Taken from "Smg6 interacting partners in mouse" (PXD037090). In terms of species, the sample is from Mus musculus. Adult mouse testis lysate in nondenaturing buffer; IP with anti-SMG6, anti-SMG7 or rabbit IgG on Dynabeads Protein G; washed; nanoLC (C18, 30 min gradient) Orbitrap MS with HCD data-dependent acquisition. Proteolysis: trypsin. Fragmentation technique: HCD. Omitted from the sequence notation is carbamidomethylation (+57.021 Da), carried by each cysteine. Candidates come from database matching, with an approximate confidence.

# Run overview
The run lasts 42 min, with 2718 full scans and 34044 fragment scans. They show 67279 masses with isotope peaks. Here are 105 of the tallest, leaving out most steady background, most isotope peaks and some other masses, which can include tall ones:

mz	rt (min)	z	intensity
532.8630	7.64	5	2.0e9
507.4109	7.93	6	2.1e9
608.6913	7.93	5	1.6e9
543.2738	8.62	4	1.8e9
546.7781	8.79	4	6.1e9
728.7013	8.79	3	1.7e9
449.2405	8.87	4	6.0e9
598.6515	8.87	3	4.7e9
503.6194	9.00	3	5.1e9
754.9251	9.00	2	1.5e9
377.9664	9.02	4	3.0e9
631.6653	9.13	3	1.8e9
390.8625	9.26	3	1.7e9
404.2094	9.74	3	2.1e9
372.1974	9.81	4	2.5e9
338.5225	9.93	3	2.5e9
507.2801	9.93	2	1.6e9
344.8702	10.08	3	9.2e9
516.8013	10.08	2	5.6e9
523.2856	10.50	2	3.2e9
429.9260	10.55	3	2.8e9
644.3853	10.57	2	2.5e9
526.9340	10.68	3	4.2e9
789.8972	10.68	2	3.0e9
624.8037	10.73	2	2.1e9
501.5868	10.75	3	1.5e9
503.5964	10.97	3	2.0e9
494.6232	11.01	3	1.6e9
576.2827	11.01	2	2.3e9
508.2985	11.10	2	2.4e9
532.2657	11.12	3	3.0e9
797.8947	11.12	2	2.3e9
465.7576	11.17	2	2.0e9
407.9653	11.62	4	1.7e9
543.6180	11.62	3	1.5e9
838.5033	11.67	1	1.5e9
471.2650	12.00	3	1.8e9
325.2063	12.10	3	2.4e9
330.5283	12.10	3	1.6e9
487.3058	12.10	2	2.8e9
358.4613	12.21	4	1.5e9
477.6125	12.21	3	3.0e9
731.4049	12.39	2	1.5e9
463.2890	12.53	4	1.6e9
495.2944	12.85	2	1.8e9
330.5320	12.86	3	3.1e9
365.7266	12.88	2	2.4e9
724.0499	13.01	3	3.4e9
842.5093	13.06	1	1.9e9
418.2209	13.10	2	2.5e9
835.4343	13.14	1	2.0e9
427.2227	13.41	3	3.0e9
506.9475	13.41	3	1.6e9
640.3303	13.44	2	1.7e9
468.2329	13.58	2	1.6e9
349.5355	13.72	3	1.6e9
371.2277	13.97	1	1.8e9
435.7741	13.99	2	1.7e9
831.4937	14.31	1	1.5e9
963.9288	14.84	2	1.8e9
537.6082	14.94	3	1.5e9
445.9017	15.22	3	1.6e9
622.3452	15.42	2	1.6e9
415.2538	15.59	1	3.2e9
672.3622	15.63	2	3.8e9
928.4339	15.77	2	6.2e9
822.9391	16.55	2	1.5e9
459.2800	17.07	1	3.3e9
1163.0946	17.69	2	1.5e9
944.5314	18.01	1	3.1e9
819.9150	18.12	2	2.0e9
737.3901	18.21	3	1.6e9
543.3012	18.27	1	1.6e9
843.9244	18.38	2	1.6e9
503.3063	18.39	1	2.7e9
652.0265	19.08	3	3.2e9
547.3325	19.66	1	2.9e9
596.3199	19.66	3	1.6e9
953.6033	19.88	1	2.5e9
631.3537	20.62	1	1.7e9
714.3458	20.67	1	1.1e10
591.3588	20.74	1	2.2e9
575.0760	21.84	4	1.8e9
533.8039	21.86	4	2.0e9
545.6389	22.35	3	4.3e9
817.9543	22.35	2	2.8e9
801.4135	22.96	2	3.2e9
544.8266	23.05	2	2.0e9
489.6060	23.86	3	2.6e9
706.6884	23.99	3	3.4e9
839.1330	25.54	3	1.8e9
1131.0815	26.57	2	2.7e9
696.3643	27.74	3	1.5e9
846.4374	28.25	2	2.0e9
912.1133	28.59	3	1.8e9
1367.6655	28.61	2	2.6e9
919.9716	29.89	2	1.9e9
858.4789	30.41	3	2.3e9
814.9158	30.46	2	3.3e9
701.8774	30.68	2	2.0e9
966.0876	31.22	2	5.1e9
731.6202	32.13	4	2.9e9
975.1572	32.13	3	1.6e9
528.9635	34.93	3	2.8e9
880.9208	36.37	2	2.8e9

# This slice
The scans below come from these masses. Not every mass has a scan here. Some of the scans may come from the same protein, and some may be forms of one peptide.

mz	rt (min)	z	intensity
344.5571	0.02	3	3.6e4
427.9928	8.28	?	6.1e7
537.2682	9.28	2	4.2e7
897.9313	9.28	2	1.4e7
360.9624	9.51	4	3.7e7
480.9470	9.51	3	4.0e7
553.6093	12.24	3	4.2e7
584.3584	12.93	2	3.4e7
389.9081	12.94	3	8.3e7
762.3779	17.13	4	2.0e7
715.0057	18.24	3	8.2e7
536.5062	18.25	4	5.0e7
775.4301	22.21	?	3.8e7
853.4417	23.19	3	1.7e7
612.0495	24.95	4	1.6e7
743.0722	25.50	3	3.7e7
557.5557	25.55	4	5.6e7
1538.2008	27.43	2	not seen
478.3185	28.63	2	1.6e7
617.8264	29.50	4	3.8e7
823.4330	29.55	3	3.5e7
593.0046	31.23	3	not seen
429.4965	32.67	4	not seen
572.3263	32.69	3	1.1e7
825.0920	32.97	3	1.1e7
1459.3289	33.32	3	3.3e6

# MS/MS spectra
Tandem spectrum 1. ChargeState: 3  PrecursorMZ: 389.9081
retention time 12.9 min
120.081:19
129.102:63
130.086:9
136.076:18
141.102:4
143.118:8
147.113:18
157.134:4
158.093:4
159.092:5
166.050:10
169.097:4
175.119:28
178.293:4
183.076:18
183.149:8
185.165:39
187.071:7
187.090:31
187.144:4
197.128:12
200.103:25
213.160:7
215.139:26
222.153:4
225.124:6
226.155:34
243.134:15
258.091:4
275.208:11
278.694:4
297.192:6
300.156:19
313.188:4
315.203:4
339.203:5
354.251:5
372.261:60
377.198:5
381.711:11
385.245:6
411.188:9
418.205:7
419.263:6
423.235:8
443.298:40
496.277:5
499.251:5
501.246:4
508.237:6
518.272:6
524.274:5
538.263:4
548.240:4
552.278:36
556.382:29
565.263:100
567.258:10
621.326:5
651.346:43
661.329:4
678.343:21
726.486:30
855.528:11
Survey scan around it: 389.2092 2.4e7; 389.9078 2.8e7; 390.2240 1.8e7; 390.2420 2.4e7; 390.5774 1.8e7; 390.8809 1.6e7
Fragment annotation: 147.11 y1, 275.21 y2, 372.26 y3, 443.30 y4, 222.15 y4^2, 556.38 y5, 278.69 y5^2, 726.49 y7, 855.53 y8, 200.10 b2, 313.19 b3, 499.25 b5, 129.10 y1-H2O, 130.09 y1-NH3, 354.25 y3-H2O, 419.26 y8-H2O^2, 183.08 b2-NH3, 297.19 int. APK, 300.16 int. LEG
Likeliest peptide: AQLEGIIAPKK (99%)
Source protein: Axonemal dynein light intermediate polypeptide 1 (Dnali1, Q8BVN8)

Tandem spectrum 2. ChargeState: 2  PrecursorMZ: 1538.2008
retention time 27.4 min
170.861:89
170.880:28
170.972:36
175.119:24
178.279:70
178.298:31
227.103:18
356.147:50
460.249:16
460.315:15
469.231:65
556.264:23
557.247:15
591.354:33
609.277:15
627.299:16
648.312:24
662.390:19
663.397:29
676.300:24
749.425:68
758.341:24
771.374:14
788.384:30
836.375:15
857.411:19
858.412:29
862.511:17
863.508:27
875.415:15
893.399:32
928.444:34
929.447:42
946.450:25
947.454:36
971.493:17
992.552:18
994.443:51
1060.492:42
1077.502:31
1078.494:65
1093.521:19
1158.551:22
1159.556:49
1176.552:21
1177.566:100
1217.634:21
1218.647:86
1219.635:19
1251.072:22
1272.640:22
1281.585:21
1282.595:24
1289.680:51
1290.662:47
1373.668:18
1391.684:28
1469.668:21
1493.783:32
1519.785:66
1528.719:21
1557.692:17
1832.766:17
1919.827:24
Fragment annotation: 175.12 y1, 460.25 y4, 648.31 y6, 836.38 y8, 893.40 y9, 994.44 y10, 1093.52 y11, 1281.59 y13, 1469.67 y15, 1176.55 y12-H2O, 556.26 b6-H2O, 557.25 b6-NH3, 1282.60 b15-NH3, 1177.57 y12-H2O iso1
Likeliest peptide: IGASNMGPVGTGISGSMSGMSTVTGGMGMGLDR isolated at M+2 (90%)
Source protein: Myelin expression factor 2 (Myef2, Q8C854)

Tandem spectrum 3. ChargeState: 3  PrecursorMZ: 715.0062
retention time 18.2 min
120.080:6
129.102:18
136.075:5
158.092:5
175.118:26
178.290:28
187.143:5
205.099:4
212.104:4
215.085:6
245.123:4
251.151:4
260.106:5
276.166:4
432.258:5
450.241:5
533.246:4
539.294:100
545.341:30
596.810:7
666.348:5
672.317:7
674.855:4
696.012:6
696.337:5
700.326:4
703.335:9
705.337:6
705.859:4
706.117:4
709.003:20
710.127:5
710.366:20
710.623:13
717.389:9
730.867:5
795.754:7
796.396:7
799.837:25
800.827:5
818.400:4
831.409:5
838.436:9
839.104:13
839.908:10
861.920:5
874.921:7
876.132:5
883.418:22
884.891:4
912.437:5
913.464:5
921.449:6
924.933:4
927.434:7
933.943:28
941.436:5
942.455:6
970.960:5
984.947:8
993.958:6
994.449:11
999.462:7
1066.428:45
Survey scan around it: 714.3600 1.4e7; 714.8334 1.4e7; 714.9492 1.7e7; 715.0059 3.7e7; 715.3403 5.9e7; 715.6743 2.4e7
Fragment annotation: 175.12 y1, 432.26 y4, 545.34 y5, 717.39 y7, 539.29 y10^2, 596.81 y11^2, 674.86 y12^2, 942.46 y17^2, 672.32 y18^3, 260.11 b3, 1066.43 b10, 799.84 b15^2, 884.89 b17^2, 941.44 b18^2, 984.95 b19^2, 158.09 y1-NH3, 245.12 y2-NH3, 666.35 y12-NH3^2, 730.87 y13-NH3^2, 839.91 y15-NH3^2, 883.42 y16-NH3^2, 933.94 y17-NH3^2, 999.46 y18-NH3^2, 709.00 prec-H2O^3, 205.10 int. FG, 120.08 immonium F
Likeliest peptide: GAMTSSMERDFGRGDIGLSR (99%)
Source protein: Myelin expression factor 2 (Myef2, Q8C854)

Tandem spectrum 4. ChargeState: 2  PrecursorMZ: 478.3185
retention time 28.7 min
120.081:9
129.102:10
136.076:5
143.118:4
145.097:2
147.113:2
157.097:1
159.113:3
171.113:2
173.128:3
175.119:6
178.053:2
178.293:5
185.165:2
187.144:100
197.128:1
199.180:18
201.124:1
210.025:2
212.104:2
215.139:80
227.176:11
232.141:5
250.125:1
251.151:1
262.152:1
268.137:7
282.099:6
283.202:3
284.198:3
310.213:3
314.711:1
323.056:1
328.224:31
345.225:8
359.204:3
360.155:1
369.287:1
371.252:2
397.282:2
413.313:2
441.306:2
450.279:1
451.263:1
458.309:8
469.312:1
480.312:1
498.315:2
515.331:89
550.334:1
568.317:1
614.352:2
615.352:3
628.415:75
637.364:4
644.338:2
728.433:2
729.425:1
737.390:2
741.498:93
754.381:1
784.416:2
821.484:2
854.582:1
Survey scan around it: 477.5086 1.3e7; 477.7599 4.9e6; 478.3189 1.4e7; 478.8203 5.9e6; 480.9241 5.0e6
Fragment annotation: 175.12 y1, 232.14 y2, 345.23 y3, 458.31 y4, 515.33 y5, 628.42 y6, 314.71 y6^2, 741.50 y7, 371.25 y7^2, 854.58 y8, 215.14 b2, 328.22 b3, 441.31 b4, 197.13 b2-H2O, 310.21 b3-H2O, 187.14 a2, 413.31 a4, 469.31 prec-H2O^2, 143.12 int. LG-CO, 171.11 int. LG, 199.18 int. LL-CO, 227.18 int. LL, 284.20 int. LLG, 397.28 int. LLLG
Likeliest peptide: TLLLGLLGR (99%)
Source protein: RING finger protein 151 (Rnf151, Q9CQ29)

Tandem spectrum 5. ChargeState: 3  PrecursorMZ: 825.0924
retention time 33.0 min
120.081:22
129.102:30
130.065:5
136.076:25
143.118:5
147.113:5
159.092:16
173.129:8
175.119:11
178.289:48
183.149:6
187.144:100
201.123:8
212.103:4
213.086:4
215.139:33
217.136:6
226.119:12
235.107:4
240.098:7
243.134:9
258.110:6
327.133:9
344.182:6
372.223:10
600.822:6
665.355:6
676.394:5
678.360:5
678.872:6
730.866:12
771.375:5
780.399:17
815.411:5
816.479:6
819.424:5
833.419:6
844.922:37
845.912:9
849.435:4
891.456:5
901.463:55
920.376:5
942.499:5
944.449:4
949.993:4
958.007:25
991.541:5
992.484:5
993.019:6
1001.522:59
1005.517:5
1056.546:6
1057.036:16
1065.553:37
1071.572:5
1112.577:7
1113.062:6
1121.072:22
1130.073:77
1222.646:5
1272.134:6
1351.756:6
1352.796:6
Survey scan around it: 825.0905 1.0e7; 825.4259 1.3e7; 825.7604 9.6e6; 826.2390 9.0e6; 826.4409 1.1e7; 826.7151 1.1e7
Fragment annotation: 175.12 y1, 600.82 y10^2, 730.87 y12^2, 780.40 y13^2, 844.92 y14^2, 901.46 y15^2, 958.01 y16^2, 1001.52 y17^2, 1065.55 y18^2, 1130.07 y19^2, 215.14 b2, 344.18 b3, 1056.55 y18-H2O^2, 1057.04 y18-NH3^2, 1121.07 y19-H2O^2, 187.14 a2, 819.42 prec-NH3^3, 173.13 int. SL-CO, 201.12 int. SL, 240.10 int. EQ-H2O, 243.13 int. IE, 258.11 int. EQ
Likeliest peptide: TIEQSLLEVMEEEELANLRAR (99%)
Source protein: Radial spoke head protein 3 homolog A (Rsph3a, Q3UFY4) (or a close relative)

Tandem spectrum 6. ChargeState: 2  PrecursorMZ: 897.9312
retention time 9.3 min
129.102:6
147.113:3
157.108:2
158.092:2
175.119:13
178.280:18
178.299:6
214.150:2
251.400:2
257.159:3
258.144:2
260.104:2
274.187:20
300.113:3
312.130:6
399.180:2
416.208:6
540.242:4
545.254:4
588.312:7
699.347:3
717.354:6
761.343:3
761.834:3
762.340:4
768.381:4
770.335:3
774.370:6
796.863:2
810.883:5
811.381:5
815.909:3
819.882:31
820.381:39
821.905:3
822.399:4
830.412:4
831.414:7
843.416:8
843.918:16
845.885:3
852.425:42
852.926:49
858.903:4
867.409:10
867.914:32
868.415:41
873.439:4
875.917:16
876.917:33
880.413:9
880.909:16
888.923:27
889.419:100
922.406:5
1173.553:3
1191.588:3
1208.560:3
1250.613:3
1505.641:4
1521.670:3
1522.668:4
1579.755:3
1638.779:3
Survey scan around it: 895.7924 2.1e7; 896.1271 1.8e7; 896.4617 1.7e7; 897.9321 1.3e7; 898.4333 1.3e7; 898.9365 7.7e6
Fragment annotation: 175.12 y1, 274.19 y2, 588.31 y5, 717.35 y6, 873.44 y7, 1250.61 y10, 768.38 y12^2, 260.10 b2, 416.21 b3, 545.25 b4, 922.41 b7, 1521.67 b12, 761.34 b12^2, 810.88 b13^2, 157.11 y1-H2O, 158.09 y1-NH3, 257.16 y2-NH3, 699.35 y6-H2O, 399.18 b3-NH3, 888.92 prec-H2O^2, 889.42 prec-NH3^2, 811.38 b13^2 iso1, 1522.67 b12 iso1
Likeliest peptide: VCREFTEREQGEVR (99%)
Source protein: Ubiquitin carboxyl-terminal hydrolase isozyme L1 (Uchl1, Q9R0P9)

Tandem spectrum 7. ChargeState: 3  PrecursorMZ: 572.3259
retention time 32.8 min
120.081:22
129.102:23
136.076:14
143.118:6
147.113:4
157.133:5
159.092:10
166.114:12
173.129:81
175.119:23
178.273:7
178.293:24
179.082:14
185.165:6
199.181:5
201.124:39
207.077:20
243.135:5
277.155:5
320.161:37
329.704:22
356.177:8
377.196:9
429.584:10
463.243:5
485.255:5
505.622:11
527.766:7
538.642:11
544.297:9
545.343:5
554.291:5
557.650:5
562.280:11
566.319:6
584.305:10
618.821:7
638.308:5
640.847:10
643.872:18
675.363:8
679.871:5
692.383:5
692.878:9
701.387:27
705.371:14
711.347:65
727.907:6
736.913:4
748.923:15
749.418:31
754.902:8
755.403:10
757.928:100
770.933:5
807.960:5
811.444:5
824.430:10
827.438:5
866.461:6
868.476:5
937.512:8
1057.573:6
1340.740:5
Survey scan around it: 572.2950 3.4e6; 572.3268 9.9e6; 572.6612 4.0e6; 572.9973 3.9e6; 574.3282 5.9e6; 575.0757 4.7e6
Fragment annotation: 175.12 y1, 166.11 y2^2, 329.70 y5^2, 643.87 y10^2, 701.39 y11^2, 757.93 y12^2, 505.62 y12^3, 538.64 y13^3, 201.12 b2, 1057.57 b9, 692.88 b12^2, 770.93 b13^2, 692.38 y11-H2O^2, 748.92 y12-H2O^2, 749.42 y12-NH3^2, 173.13 a2, 566.32 prec-H2O^3
Likeliest peptide: TVLDMLIRDVVERR (90%)
Source protein: Radial spoke head protein 3 homolog A (Rsph3a, Q3UFY4) (or a close relative)

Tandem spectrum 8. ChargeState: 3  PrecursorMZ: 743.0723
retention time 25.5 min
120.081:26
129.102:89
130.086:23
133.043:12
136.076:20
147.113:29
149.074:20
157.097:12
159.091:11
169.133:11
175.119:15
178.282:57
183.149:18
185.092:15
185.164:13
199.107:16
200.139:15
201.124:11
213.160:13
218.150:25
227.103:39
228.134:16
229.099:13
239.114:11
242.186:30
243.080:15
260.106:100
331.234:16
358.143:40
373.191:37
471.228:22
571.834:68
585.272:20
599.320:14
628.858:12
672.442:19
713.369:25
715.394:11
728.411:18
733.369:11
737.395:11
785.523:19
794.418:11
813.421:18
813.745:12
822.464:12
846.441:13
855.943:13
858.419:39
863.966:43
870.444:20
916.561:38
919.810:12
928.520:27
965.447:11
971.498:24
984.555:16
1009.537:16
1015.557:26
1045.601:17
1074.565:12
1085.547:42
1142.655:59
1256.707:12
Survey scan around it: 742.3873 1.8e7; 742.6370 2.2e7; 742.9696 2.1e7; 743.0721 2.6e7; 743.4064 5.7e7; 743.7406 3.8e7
Fragment annotation: 147.11 y1, 218.15 y2, 331.23 y3, 672.44 y6, 785.52 y7, 916.56 y8, 1045.60 y9, 1142.66 y10, 571.83 y10^2, 1256.71 y11, 628.86 y11^2, 863.97 y15^2, 984.56 y17^2, 260.11 b2, 373.19 b3, 858.42 b7, 971.50 b8, 1085.55 b9, 129.10 y1-H2O, 130.09 y1-NH3, 200.14 y2-H2O, 201.12 y2-NH3, 243.08 b2-NH3, 737.40 prec-NH3^3, 185.16 int. VL-CO, 199.11 int. PE-CO, 213.16 int. VL, 227.10 int. PE, 228.13 int. IN, 229.10 int. PM, 242.19 int. LK, 358.14 int. PME, 471.23 int. PMEI, 585.27 int. PMEIN, 713.37 int. PEMLNK
Likeliest peptide: MQLKPMEINPEMLNKVLAK (99%)
Source protein: Ubiquitin carboxyl-terminal hydrolase isozyme L1 (Uchl1, Q9R0P9)

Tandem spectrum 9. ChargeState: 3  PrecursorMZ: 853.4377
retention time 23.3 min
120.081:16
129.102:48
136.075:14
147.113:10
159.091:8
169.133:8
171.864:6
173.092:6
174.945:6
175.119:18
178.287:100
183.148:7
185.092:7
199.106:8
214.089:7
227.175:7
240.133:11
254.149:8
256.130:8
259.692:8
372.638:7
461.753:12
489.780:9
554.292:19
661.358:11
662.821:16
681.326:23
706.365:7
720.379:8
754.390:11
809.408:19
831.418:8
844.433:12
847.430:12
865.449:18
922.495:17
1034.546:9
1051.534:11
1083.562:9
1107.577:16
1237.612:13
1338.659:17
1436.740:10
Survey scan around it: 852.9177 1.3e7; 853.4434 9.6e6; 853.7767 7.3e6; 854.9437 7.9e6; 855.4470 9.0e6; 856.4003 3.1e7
Fragment annotation: 175.12 y1, 681.33 y5, 809.41 y6, 922.50 y7, 461.75 y7^2, 1051.53 y8, 1237.61 y10, 1338.66 y11, 847.43 y14^2, 173.09 b2, 865.45 b8, 489.78 b9^2, 1107.58 b10, 554.29 b10^2, 661.36 b12^2, 1436.74 b13, 754.39 b14^2, 254.15 b3-H2O, 720.38 b7-NH3, 120.08 immonium F
Likeliest peptide: ATVRPPDQLELTDAELKEEFTR (99%)
Source protein: Dynein axonemal intermediate chain 1 (Dnai1, Q8C0M8)

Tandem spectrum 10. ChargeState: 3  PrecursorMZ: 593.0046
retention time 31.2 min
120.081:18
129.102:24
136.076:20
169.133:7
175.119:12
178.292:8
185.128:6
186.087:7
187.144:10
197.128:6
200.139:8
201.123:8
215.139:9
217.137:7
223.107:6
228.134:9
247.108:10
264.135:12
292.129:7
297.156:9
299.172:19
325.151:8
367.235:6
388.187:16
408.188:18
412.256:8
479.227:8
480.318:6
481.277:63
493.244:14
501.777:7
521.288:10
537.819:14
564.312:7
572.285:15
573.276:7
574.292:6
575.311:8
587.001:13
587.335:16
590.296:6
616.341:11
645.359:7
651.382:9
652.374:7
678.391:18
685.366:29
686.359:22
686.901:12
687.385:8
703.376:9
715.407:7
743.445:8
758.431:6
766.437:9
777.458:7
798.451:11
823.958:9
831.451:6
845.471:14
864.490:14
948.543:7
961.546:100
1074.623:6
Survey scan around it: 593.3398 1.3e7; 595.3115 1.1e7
Fragment annotation: 175.12 y1, 678.39 y5, 777.46 y6, 864.49 y7, 961.55 y8, 481.28 y8^2, 1074.62 y9, 537.82 y9^2, 651.38 y11^2, 686.90 y12^2, 743.45 y13^2, 292.13 b2, 590.30 b5, 703.38 b6, 200.14 y3-NH3^2, 388.19 b3-NH3, 572.29 b5-H2O, 685.37 b6-H2O, 798.45 b7-H2O, 264.14 a2, 587.00 prec-H2O^3, 587.34 prec-NH3^3, 185.13 int. LA, 186.09 int. AN, 228.13 int. NL, 299.17 int. LAN, 412.26 int. LANL, 120.08 immonium F, 136.08 immonium Y
Likeliest peptide: QYLANLLPSVFDKLR (99%)
Source protein: Radial spoke head protein 3 homolog A (Rsph3a, Q3UFY4) (or a close relative)

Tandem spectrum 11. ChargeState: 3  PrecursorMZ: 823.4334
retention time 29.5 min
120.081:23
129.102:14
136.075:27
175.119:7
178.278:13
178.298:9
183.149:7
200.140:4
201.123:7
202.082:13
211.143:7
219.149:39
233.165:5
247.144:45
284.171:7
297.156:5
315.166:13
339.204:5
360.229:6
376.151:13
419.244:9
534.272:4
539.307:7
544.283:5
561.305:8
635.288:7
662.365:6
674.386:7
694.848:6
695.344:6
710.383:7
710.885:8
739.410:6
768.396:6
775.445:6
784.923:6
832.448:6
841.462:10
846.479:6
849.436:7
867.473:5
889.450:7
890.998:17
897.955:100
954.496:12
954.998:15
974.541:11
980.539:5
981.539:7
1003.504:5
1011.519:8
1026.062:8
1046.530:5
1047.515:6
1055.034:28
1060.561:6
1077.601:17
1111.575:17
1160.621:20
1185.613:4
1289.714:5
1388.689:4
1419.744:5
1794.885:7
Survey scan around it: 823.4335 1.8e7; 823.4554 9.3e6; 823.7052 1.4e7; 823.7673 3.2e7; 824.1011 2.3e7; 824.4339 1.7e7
Fragment annotation: 175.12 y1, 419.24 y3, 534.27 y4, 662.37 y5, 775.45 y6, 846.48 y7, 974.54 y8, 1160.62 y9, 1419.74 y11, 710.38 y11^2, 849.44 y13^2, 1794.89 y14, 897.96 y14^2, 954.50 y15^2, 1011.52 y16^2, 1055.03 y17^2, 1111.58 y18^2, 247.14 b2, 360.23 b3, 561.31 b5, 674.39 b6, 889.45 y14-NH3^2, 1046.53 y17-NH3^2, 544.28 b5-NH3, 219.15 a2, 183.15 int. IP-CO, 201.12 int. IS, 202.08 int. SN, 211.14 int. IP, 297.16 int. ISN-H2O, 315.17 int. ISN, 376.15 int. PYD, 635.29 int. PYDMK, 120.08 immonium F, 136.08 immonium Y, 710.89 y11^2 iso1, 955.00 y15^2 iso1
Likeliest peptide: VFISNIPYDMKWQAIKDLMR (99%)
Source protein: Myelin expression factor 2 (Myef2, Q8C854)

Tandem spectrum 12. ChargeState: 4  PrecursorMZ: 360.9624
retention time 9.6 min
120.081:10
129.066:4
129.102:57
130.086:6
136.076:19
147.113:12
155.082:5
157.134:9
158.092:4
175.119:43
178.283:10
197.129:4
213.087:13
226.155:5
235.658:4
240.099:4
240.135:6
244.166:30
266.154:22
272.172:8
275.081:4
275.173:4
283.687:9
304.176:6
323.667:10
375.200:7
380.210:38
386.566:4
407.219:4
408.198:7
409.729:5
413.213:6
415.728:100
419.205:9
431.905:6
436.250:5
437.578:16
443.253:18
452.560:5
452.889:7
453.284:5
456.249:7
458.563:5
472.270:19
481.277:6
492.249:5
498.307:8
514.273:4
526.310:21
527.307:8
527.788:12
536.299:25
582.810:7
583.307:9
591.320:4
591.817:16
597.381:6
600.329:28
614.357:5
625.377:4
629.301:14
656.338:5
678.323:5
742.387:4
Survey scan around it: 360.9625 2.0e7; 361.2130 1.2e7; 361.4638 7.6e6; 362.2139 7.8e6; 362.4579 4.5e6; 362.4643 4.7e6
Fragment annotation: 175.12 y1, 375.20 y3, 266.15 y4^2, 323.67 y5^2, 380.21 y6^2, 415.73 y7^2, 472.27 y8^2, 536.30 y9^2, 600.33 y10^2, 443.25 y11^3, 498.31 b4, 158.09 y1-NH3, 514.27 y4-NH3, 629.30 y5-NH3, 742.39 y6-NH3, 407.22 y7-NH3^2, 527.79 y9-NH3^2, 591.32 y10-H2O^2, 591.82 y10-NH3^2, 481.28 b4-NH3
Likeliest peptide: IKQQIALDRAER (99%)
Source protein: UBX domain-containing protein 4 (Ubxn4, Q8VCH8)

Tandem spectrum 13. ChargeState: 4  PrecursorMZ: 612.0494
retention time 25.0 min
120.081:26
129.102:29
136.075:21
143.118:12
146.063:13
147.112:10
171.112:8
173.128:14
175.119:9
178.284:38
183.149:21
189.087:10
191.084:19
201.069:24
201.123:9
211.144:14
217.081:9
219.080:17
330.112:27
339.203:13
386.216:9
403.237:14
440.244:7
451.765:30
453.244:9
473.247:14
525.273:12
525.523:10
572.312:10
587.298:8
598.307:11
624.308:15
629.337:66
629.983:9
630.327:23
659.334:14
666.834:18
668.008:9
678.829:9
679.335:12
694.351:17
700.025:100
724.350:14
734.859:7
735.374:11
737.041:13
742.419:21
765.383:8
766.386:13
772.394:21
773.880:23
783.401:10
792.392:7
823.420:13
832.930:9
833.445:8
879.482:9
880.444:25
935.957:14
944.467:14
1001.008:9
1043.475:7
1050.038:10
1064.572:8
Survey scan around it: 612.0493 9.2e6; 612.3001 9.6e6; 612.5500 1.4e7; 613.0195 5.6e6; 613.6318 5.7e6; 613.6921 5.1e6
Fragment annotation: 175.12 y1, 386.22 y3, 473.25 y4, 572.31 y5, 629.34 y6, 742.42 y7, 879.48 y8, 440.24 y8^2, 1064.57 y10, 598.31 y11^2, 666.83 y12^2, 724.35 y13^2, 773.88 y14^2, 823.42 y15^2, 880.44 y16^2, 587.30 y16^3, 944.47 y17^2, 629.98 y17^3, 1001.01 y18^2, 700.03 y19^3, 525.27 y19^4, 219.08 b2, 765.38 y14-NH3^2, 935.96 y17-NH3^2, 201.07 b2-H2O, 330.11 b3-H2O, 191.08 a2, 143.12 int. LG-CO, 171.11 int. LG, 183.15 int. PL-CO, 189.09 int. SE-CO, 211.14 int. PL, 217.08 int. SE, 339.20 int. PLQ, 453.24 int. PLQN, 525.52 y19^4 iso1
Likeliest peptide: MSEPLQNVVDHMANHLGVSPNR (99%)
Source protein: NFATC2-interacting protein (Nfatc2ip, O09130)

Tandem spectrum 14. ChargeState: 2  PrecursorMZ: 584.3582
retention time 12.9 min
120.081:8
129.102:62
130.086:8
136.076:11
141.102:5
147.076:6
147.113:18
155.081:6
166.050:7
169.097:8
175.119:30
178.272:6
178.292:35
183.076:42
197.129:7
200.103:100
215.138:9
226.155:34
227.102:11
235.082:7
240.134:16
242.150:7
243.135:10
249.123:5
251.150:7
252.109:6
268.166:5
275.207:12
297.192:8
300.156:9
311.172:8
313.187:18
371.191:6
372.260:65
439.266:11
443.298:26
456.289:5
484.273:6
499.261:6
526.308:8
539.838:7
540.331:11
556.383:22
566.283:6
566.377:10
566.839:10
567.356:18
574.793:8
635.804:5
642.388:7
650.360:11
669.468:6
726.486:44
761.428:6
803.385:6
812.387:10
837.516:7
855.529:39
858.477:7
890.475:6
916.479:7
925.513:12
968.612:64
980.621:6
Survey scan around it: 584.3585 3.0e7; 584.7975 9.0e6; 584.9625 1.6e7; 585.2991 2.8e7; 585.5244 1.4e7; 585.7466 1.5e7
Same neutral mass as scan 1, at another charge and at about the same time. Shared peaks include scan 1's b3, y1, y2, y3, y4, y5, y7 and y8.
Fragment annotation: 147.11 y1, 275.21 y2, 372.26 y3, 443.30 y4, 556.38 y5, 669.47 y6, 726.49 y7, 855.53 y8, 968.61 y9, 200.10 b2, 313.19 b3, 129.10 y1-H2O, 130.09 y1-NH3, 837.52 y8-H2O, 539.84 y10-H2O^2, 540.33 y10-NH3^2, 183.08 b2-NH3, 141.10 int. AP-CO, 169.10 int. AP, 215.14 int. LE-CO, 226.16 int. PK, 242.15 int. QL, 243.14 int. LE, 297.19 int. APK, 300.16 int. LEG, 371.19 int. QLE
Likeliest peptide: AQLEGIIAPKK (99%)
Source protein: Axonemal dynein light intermediate polypeptide 1 (Dnali1, Q8BVN8)

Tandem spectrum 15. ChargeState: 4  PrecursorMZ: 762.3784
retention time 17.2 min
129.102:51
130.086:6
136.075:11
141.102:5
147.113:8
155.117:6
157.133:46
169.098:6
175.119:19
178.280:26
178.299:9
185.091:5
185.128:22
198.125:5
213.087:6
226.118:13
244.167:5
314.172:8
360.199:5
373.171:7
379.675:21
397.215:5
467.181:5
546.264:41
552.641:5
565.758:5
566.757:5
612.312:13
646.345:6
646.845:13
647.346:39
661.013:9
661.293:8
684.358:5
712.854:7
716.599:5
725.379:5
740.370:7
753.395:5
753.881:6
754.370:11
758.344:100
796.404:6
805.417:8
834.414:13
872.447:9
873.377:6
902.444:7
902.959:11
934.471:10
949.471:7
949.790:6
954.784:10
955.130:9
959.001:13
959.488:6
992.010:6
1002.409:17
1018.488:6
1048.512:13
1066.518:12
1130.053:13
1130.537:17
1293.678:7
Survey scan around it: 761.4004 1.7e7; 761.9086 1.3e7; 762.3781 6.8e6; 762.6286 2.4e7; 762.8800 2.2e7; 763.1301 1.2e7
Fragment annotation: 175.12 y1, 360.20 y3, 661.29 y6, 758.34 y7, 379.68 y7^2, 873.38 y8, 1002.41 y9, 565.76 y10^2, 934.47 y17^2, 661.01 y18^3, 1048.51 y19^2, 1130.05 y20^2, 796.40 y21^3, 954.78 y25^3, 185.13 b2, 314.17 b3, 546.26 b5, 740.37 b13^2, 902.44 b16^2, 959.00 b17^2, 725.38 b19^3, 834.41 b22^3, 397.22 b4-H2O, 157.13 a2, 185.09 int. DP-CO, 213.09 int. DP, 373.17 int. KED, 136.08 immonium Y
Likeliest peptide: ALETMNKYDLSGRPLNIKEDPDGENAR (99%)
Source protein: Myelin expression factor 2 (Myef2, Q8C854)

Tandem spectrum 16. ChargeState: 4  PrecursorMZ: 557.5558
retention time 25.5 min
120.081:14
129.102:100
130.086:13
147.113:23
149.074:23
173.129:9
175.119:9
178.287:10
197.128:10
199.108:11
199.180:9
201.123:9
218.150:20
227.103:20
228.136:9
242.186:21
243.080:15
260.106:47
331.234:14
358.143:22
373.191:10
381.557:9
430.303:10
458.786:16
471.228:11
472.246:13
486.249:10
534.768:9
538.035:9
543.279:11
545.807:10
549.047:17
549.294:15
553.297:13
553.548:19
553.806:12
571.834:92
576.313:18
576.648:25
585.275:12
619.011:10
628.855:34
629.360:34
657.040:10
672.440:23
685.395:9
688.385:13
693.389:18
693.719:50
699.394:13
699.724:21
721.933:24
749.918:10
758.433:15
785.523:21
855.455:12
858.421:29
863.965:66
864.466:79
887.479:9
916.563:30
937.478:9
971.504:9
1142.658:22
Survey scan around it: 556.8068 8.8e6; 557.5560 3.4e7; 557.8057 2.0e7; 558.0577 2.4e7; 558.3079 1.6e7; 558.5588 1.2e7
Same neutral mass as scan 8, in a different charge state and at about the same time. Shared peaks include that scan's y3, y6, y7, y8, y10, y10^2, y11^2 and y15^2.
Fragment annotation: 147.11 y1, 218.15 y2, 331.23 y3, 430.30 y4, 672.44 y6, 785.52 y7, 916.56 y8, 458.79 y8^2, 1142.66 y10, 571.83 y10^2, 381.56 y10^3, 628.86 y11^2, 685.40 y12^2, 749.92 y13^2, 863.97 y15^2, 576.31 y15^3, 619.01 y16^3, 699.39 y18^3, 260.11 b2, 373.19 b3, 858.42 b7, 971.50 b8, 543.28 b9^2, 129.10 y1-H2O, 130.09 y1-NH3, 201.12 y2-NH3, 855.46 y15-NH3^2, 243.08 b2-NH3, 534.77 b9-NH3^2, 553.30 prec-NH3^4, 199.11 int. PE-CO, 227.10 int. PE, 228.14 int. IN, 242.19 int. LK, 358.14 int. PME, 471.23 int. PMEI, 553.55 prec-NH3^4 iso1, 576.65 y15^3 iso1, 629.36 y11^2 iso1, 699.72 y18^3 iso1, 864.47 y15^2 iso1
Likeliest peptide: MQLKPMEINPEMLNKVLAK (99%)
Source protein: Ubiquitin carboxyl-terminal hydrolase isozyme L1 (Uchl1, Q9R0P9)

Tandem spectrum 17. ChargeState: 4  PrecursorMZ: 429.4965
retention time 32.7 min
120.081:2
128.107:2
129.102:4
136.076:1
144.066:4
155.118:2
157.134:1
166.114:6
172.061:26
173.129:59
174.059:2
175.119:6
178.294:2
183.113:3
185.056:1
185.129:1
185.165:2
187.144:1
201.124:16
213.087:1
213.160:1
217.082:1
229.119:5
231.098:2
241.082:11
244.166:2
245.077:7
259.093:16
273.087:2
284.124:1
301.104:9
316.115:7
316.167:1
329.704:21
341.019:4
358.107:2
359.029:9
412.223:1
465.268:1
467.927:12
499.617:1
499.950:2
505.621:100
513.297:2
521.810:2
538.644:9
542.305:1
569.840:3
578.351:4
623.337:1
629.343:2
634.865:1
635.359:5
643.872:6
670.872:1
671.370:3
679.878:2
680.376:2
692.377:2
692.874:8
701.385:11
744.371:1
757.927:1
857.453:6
Same neutral mass as scan 7, in a different charge state and at about the same time. Shared peaks include that scan's y1, y2^2, y5^2, y10^2, y11^2, y12^2, y12^3 and y13^3.
Fragment annotation: 175.12 y1, 166.11 y2^2, 329.70 y5^2, 465.27 y7^2, 521.81 y8^2, 578.35 y9^2, 643.87 y10^2, 701.39 y11^2, 467.93 y11^3, 757.93 y12^2, 505.62 y12^3, 538.64 y13^3, 201.12 b2, 692.87 b12^2, 542.31 y4-NH3, 513.30 y8-NH3^2, 569.84 y9-NH3^2, 634.87 y10-H2O^2, 635.36 y10-NH3^2, 692.38 y11-H2O^2, 183.11 b2-H2O, 173.13 a2, 185.17 int. VL-CO, 213.16 int. VL, 229.12 int. LD
Likeliest peptide: TVLDMLIRDVVERR (99%)
Source protein: Radial spoke head protein 3 homolog A (Rsph3a, Q3UFY4) (or a close relative)

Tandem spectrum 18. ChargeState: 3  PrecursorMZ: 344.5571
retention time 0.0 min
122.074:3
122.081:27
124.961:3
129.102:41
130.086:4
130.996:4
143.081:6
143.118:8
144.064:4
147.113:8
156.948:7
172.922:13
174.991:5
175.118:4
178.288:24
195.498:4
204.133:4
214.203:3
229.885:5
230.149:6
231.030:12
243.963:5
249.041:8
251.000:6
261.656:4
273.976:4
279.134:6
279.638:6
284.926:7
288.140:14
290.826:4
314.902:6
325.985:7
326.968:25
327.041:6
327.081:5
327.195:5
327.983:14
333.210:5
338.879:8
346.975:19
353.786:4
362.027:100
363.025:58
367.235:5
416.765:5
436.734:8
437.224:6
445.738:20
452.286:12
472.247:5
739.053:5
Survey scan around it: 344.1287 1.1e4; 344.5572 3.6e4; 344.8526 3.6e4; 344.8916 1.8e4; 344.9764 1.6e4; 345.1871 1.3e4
Fragment annotation: no ion series assigned
Likeliest peptide: no reliable match

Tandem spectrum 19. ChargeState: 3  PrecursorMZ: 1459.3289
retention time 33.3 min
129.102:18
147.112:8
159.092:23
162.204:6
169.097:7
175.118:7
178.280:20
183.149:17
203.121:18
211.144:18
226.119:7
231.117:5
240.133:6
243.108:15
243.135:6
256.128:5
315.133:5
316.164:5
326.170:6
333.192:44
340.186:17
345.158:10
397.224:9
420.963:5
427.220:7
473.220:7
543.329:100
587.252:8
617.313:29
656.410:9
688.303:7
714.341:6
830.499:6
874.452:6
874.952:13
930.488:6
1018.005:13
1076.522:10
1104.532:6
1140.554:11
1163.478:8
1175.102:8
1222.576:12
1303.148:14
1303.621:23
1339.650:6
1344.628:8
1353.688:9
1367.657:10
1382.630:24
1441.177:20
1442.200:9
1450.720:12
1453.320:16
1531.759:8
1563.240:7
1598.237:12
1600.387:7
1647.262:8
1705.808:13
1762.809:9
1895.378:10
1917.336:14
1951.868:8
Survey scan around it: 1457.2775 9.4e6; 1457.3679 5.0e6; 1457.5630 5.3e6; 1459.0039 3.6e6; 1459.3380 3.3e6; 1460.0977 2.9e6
Fragment annotation: 147.11 y1, 333.19 y2, 543.33 y4, 656.41 y5, 874.95 y14^2, 1140.55 y19^2, 1303.62 y21^2, 1367.66 y22^2, 1441.18 y23^2, 1598.24 y26^2, 1762.81 y29^2, 1951.87 y32^2, 231.12 b2, 345.16 b3, 473.22 b4, 587.25 b5, 688.30 b6, 129.10 y1-H2O, 316.16 y2-NH3, 1163.48 b10-NH3, 203.12 a2, 1453.32 prec-NH3^3, 183.15 int. LP-CO, 211.14 int. LP, 243.11 int. NQ, 315.13 int. AQD, 397.22 int. PLW, 159.09 immonium W
Likeliest peptide: MVNQNTYDDVAQDFKYYEDTADEYRDQ[Deamidated]EGTLLPLWK isolated at M+1 (60%); or MVNQNTYDDVAQ[Deamidated]DFKYYEDTADEYRDQEGTLLPLWK isolated at M+1 (30%)
Source protein: Dynein axonemal intermediate chain 1 (Dnai1, Q8C0M8)

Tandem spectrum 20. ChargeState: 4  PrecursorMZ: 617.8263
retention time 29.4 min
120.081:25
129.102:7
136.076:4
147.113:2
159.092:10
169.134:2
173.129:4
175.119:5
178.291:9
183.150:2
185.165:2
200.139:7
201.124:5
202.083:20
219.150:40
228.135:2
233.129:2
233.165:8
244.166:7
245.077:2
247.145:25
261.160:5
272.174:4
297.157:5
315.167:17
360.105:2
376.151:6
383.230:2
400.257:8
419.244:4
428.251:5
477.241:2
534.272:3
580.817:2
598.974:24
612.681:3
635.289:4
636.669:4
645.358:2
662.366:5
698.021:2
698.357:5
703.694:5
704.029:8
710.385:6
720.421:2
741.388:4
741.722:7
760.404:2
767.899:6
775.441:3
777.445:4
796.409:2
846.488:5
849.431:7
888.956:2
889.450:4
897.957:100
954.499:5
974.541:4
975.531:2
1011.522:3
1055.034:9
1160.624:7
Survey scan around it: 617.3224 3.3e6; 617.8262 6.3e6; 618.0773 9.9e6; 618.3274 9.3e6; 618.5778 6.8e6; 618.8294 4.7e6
Same neutral mass as scan 11, at another charge and at about the same time. Recurring here: that scan's y8, y9, y11^2, y13^2, y14^2, y15^2, y16^2 and y17^2.
Fragment annotation: 175.12 y1, 419.24 y3, 534.27 y4, 662.37 y5, 846.49 y7, 974.54 y8, 1160.62 y9, 580.82 y9^2, 710.39 y11^2, 767.90 y12^2, 849.43 y13^2, 897.96 y14^2, 598.97 y14^3, 954.50 y15^2, 636.67 y15^3, 1011.52 y16^2, 1055.03 y17^2, 703.69 y17^3, 741.39 y18^3, 247.15 b2, 888.96 y14-H2O^2, 889.45 y14-NH3^2, 219.15 a2, 173.13 int. IS-CO, 200.14 int. NI-CO, 201.12 int. IS, 202.08 int. SN, 228.14 int. NI, 233.17 int. FI-CO, 261.16 int. FI, 297.16 int. ISN-H2O, 315.17 int. ISN, 376.15 int. PYD, 428.25 int. ISNI, 635.29 int. PYDMK, 120.08 immonium F, 136.08 immonium Y, 159.09 immonium W, 704.03 y17^3 iso1, 741.72 y18^3 iso1
Likeliest peptide: VFISNIPYDMKWQAIKDLMR (99%)
Source protein: Myelin expression factor 2 (Myef2, Q8C854)

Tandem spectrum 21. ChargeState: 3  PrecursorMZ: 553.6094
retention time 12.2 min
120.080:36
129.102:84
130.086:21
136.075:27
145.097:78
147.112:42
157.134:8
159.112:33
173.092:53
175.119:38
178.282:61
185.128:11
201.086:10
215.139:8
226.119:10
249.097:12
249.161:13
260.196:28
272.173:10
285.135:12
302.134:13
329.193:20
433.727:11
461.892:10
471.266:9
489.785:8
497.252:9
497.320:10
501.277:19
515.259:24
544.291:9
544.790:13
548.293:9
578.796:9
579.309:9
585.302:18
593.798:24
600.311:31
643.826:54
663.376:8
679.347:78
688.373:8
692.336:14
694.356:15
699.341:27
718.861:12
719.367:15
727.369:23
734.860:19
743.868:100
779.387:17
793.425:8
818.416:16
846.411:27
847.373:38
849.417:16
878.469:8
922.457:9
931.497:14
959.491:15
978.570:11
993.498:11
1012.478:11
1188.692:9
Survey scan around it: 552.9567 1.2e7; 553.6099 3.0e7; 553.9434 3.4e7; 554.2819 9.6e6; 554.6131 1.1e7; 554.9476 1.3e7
Fragment annotation: 175.12 y1, 272.17 y2, 433.73 y7^2, 515.26 y8^2, 600.31 y10^2, 643.83 y11^2, 679.35 y12^2, 743.87 y13^2, 779.39 y14^2, 173.09 b2, 302.13 b3, 849.42 y7-NH3, 1012.48 y8-NH3, 734.86 y13-H2O^2, 145.10 a2, 201.09 int. AE, 136.08 immonium Y
Likeliest peptide: TAEASGLYTYSSRPR (99%)
Source protein: Radial spoke head protein 3 homolog A (Rsph3a, Q3UFY4) (or a close relative)

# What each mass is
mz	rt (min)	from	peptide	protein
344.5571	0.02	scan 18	no label	-
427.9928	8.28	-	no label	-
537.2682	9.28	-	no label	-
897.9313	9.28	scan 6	VCREFTEREQGEVR	Uchl1
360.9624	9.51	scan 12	IKQQIALDRAER	Ubxn4
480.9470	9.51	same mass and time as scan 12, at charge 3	IKQQIALDRAER	Ubxn4
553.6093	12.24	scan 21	TAEASGLYTYSSRPR	Rsph3a (or a close relative)
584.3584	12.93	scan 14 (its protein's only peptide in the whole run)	AQLEGIIAPKK	Dnali1 (rests on one peptide)
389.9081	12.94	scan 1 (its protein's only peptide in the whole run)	AQLEGIIAPKK	Dnali1 (rests on one peptide)
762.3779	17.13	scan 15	ALETMNKYDLSGRPLNIKEDPDGENAR	Myef2
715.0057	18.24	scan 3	GAMTSSMERDFGRGDIGLSR	Myef2
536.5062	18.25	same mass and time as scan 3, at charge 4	GAMTSSMERDFGRGDIGLSR	Myef2
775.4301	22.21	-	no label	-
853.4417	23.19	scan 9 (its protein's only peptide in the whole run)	ATVRPPDQLELTDAELKEEFTR	Dnai1 (rests on one peptide)
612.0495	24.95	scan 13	MSEPLQNVVDHMANHLGVSPNR	Nfatc2ip
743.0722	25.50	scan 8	MQLKPMEINPEMLNKVLAK	Uchl1
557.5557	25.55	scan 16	MQLKPMEINPEMLNKVLAK	Uchl1
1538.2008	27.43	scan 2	IGASNMGPVGTGISGSMSGMSTVTGGMGMGLDR isolated at M+2	Myef2
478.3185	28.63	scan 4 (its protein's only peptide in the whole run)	TLLLGLLGR	Rnf151 (rests on one peptide)
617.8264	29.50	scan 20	VFISNIPYDMKWQAIKDLMR	Myef2
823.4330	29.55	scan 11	VFISNIPYDMKWQAIKDLMR	Myef2
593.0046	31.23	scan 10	QYLANLLPSVFDKLR	Rsph3a (or a close relative)
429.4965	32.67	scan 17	TVLDMLIRDVVERR	Rsph3a (or a close relative)
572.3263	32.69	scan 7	TVLDMLIRDVVERR	Rsph3a (or a close relative)
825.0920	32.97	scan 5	TIEQSLLEVMEEEELANLRAR	Rsph3a (or a close relative)
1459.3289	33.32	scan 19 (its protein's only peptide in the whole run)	MVNQNTYDDVAQDFKYYEDTADEYRDQ[Deamidated]EGTLLPLWK isolated at M+1 (uncertain)	Dnai1 (rests on one peptide)

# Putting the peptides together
- Scans 2, 3, 11, 15 and 20: 4 peptides of Myelin expression factor 2 (Myef2, Q8C854). These scans cover residues 93-112, 148-174, 398-417 and 438-470 of its 591 residues.
- Scans 5, 7, 10, 17 and 21: 4 peptides of Radial spoke head protein 3 homolog A (Rsph3a, Q3UFY4). These scans cover residues 135-149, 309-329, 387-401 and 438-451 of its 516 residues. Each could also come from a close relative.
- Scans 6, 8 and 16: 2 peptides of Ubiquitin carboxyl-terminal hydrolase isozyme L1 (Uchl1, Q9R0P9). These scans cover residues 1-19 and 200-213 of its 223 residues.
- Scans 9 and 19: 2 peptides of Dynein axonemal intermediate chain 1 (Dnai1, Q8C0M8). These scans cover residues 40-61 and 290-325 of its 701 residues.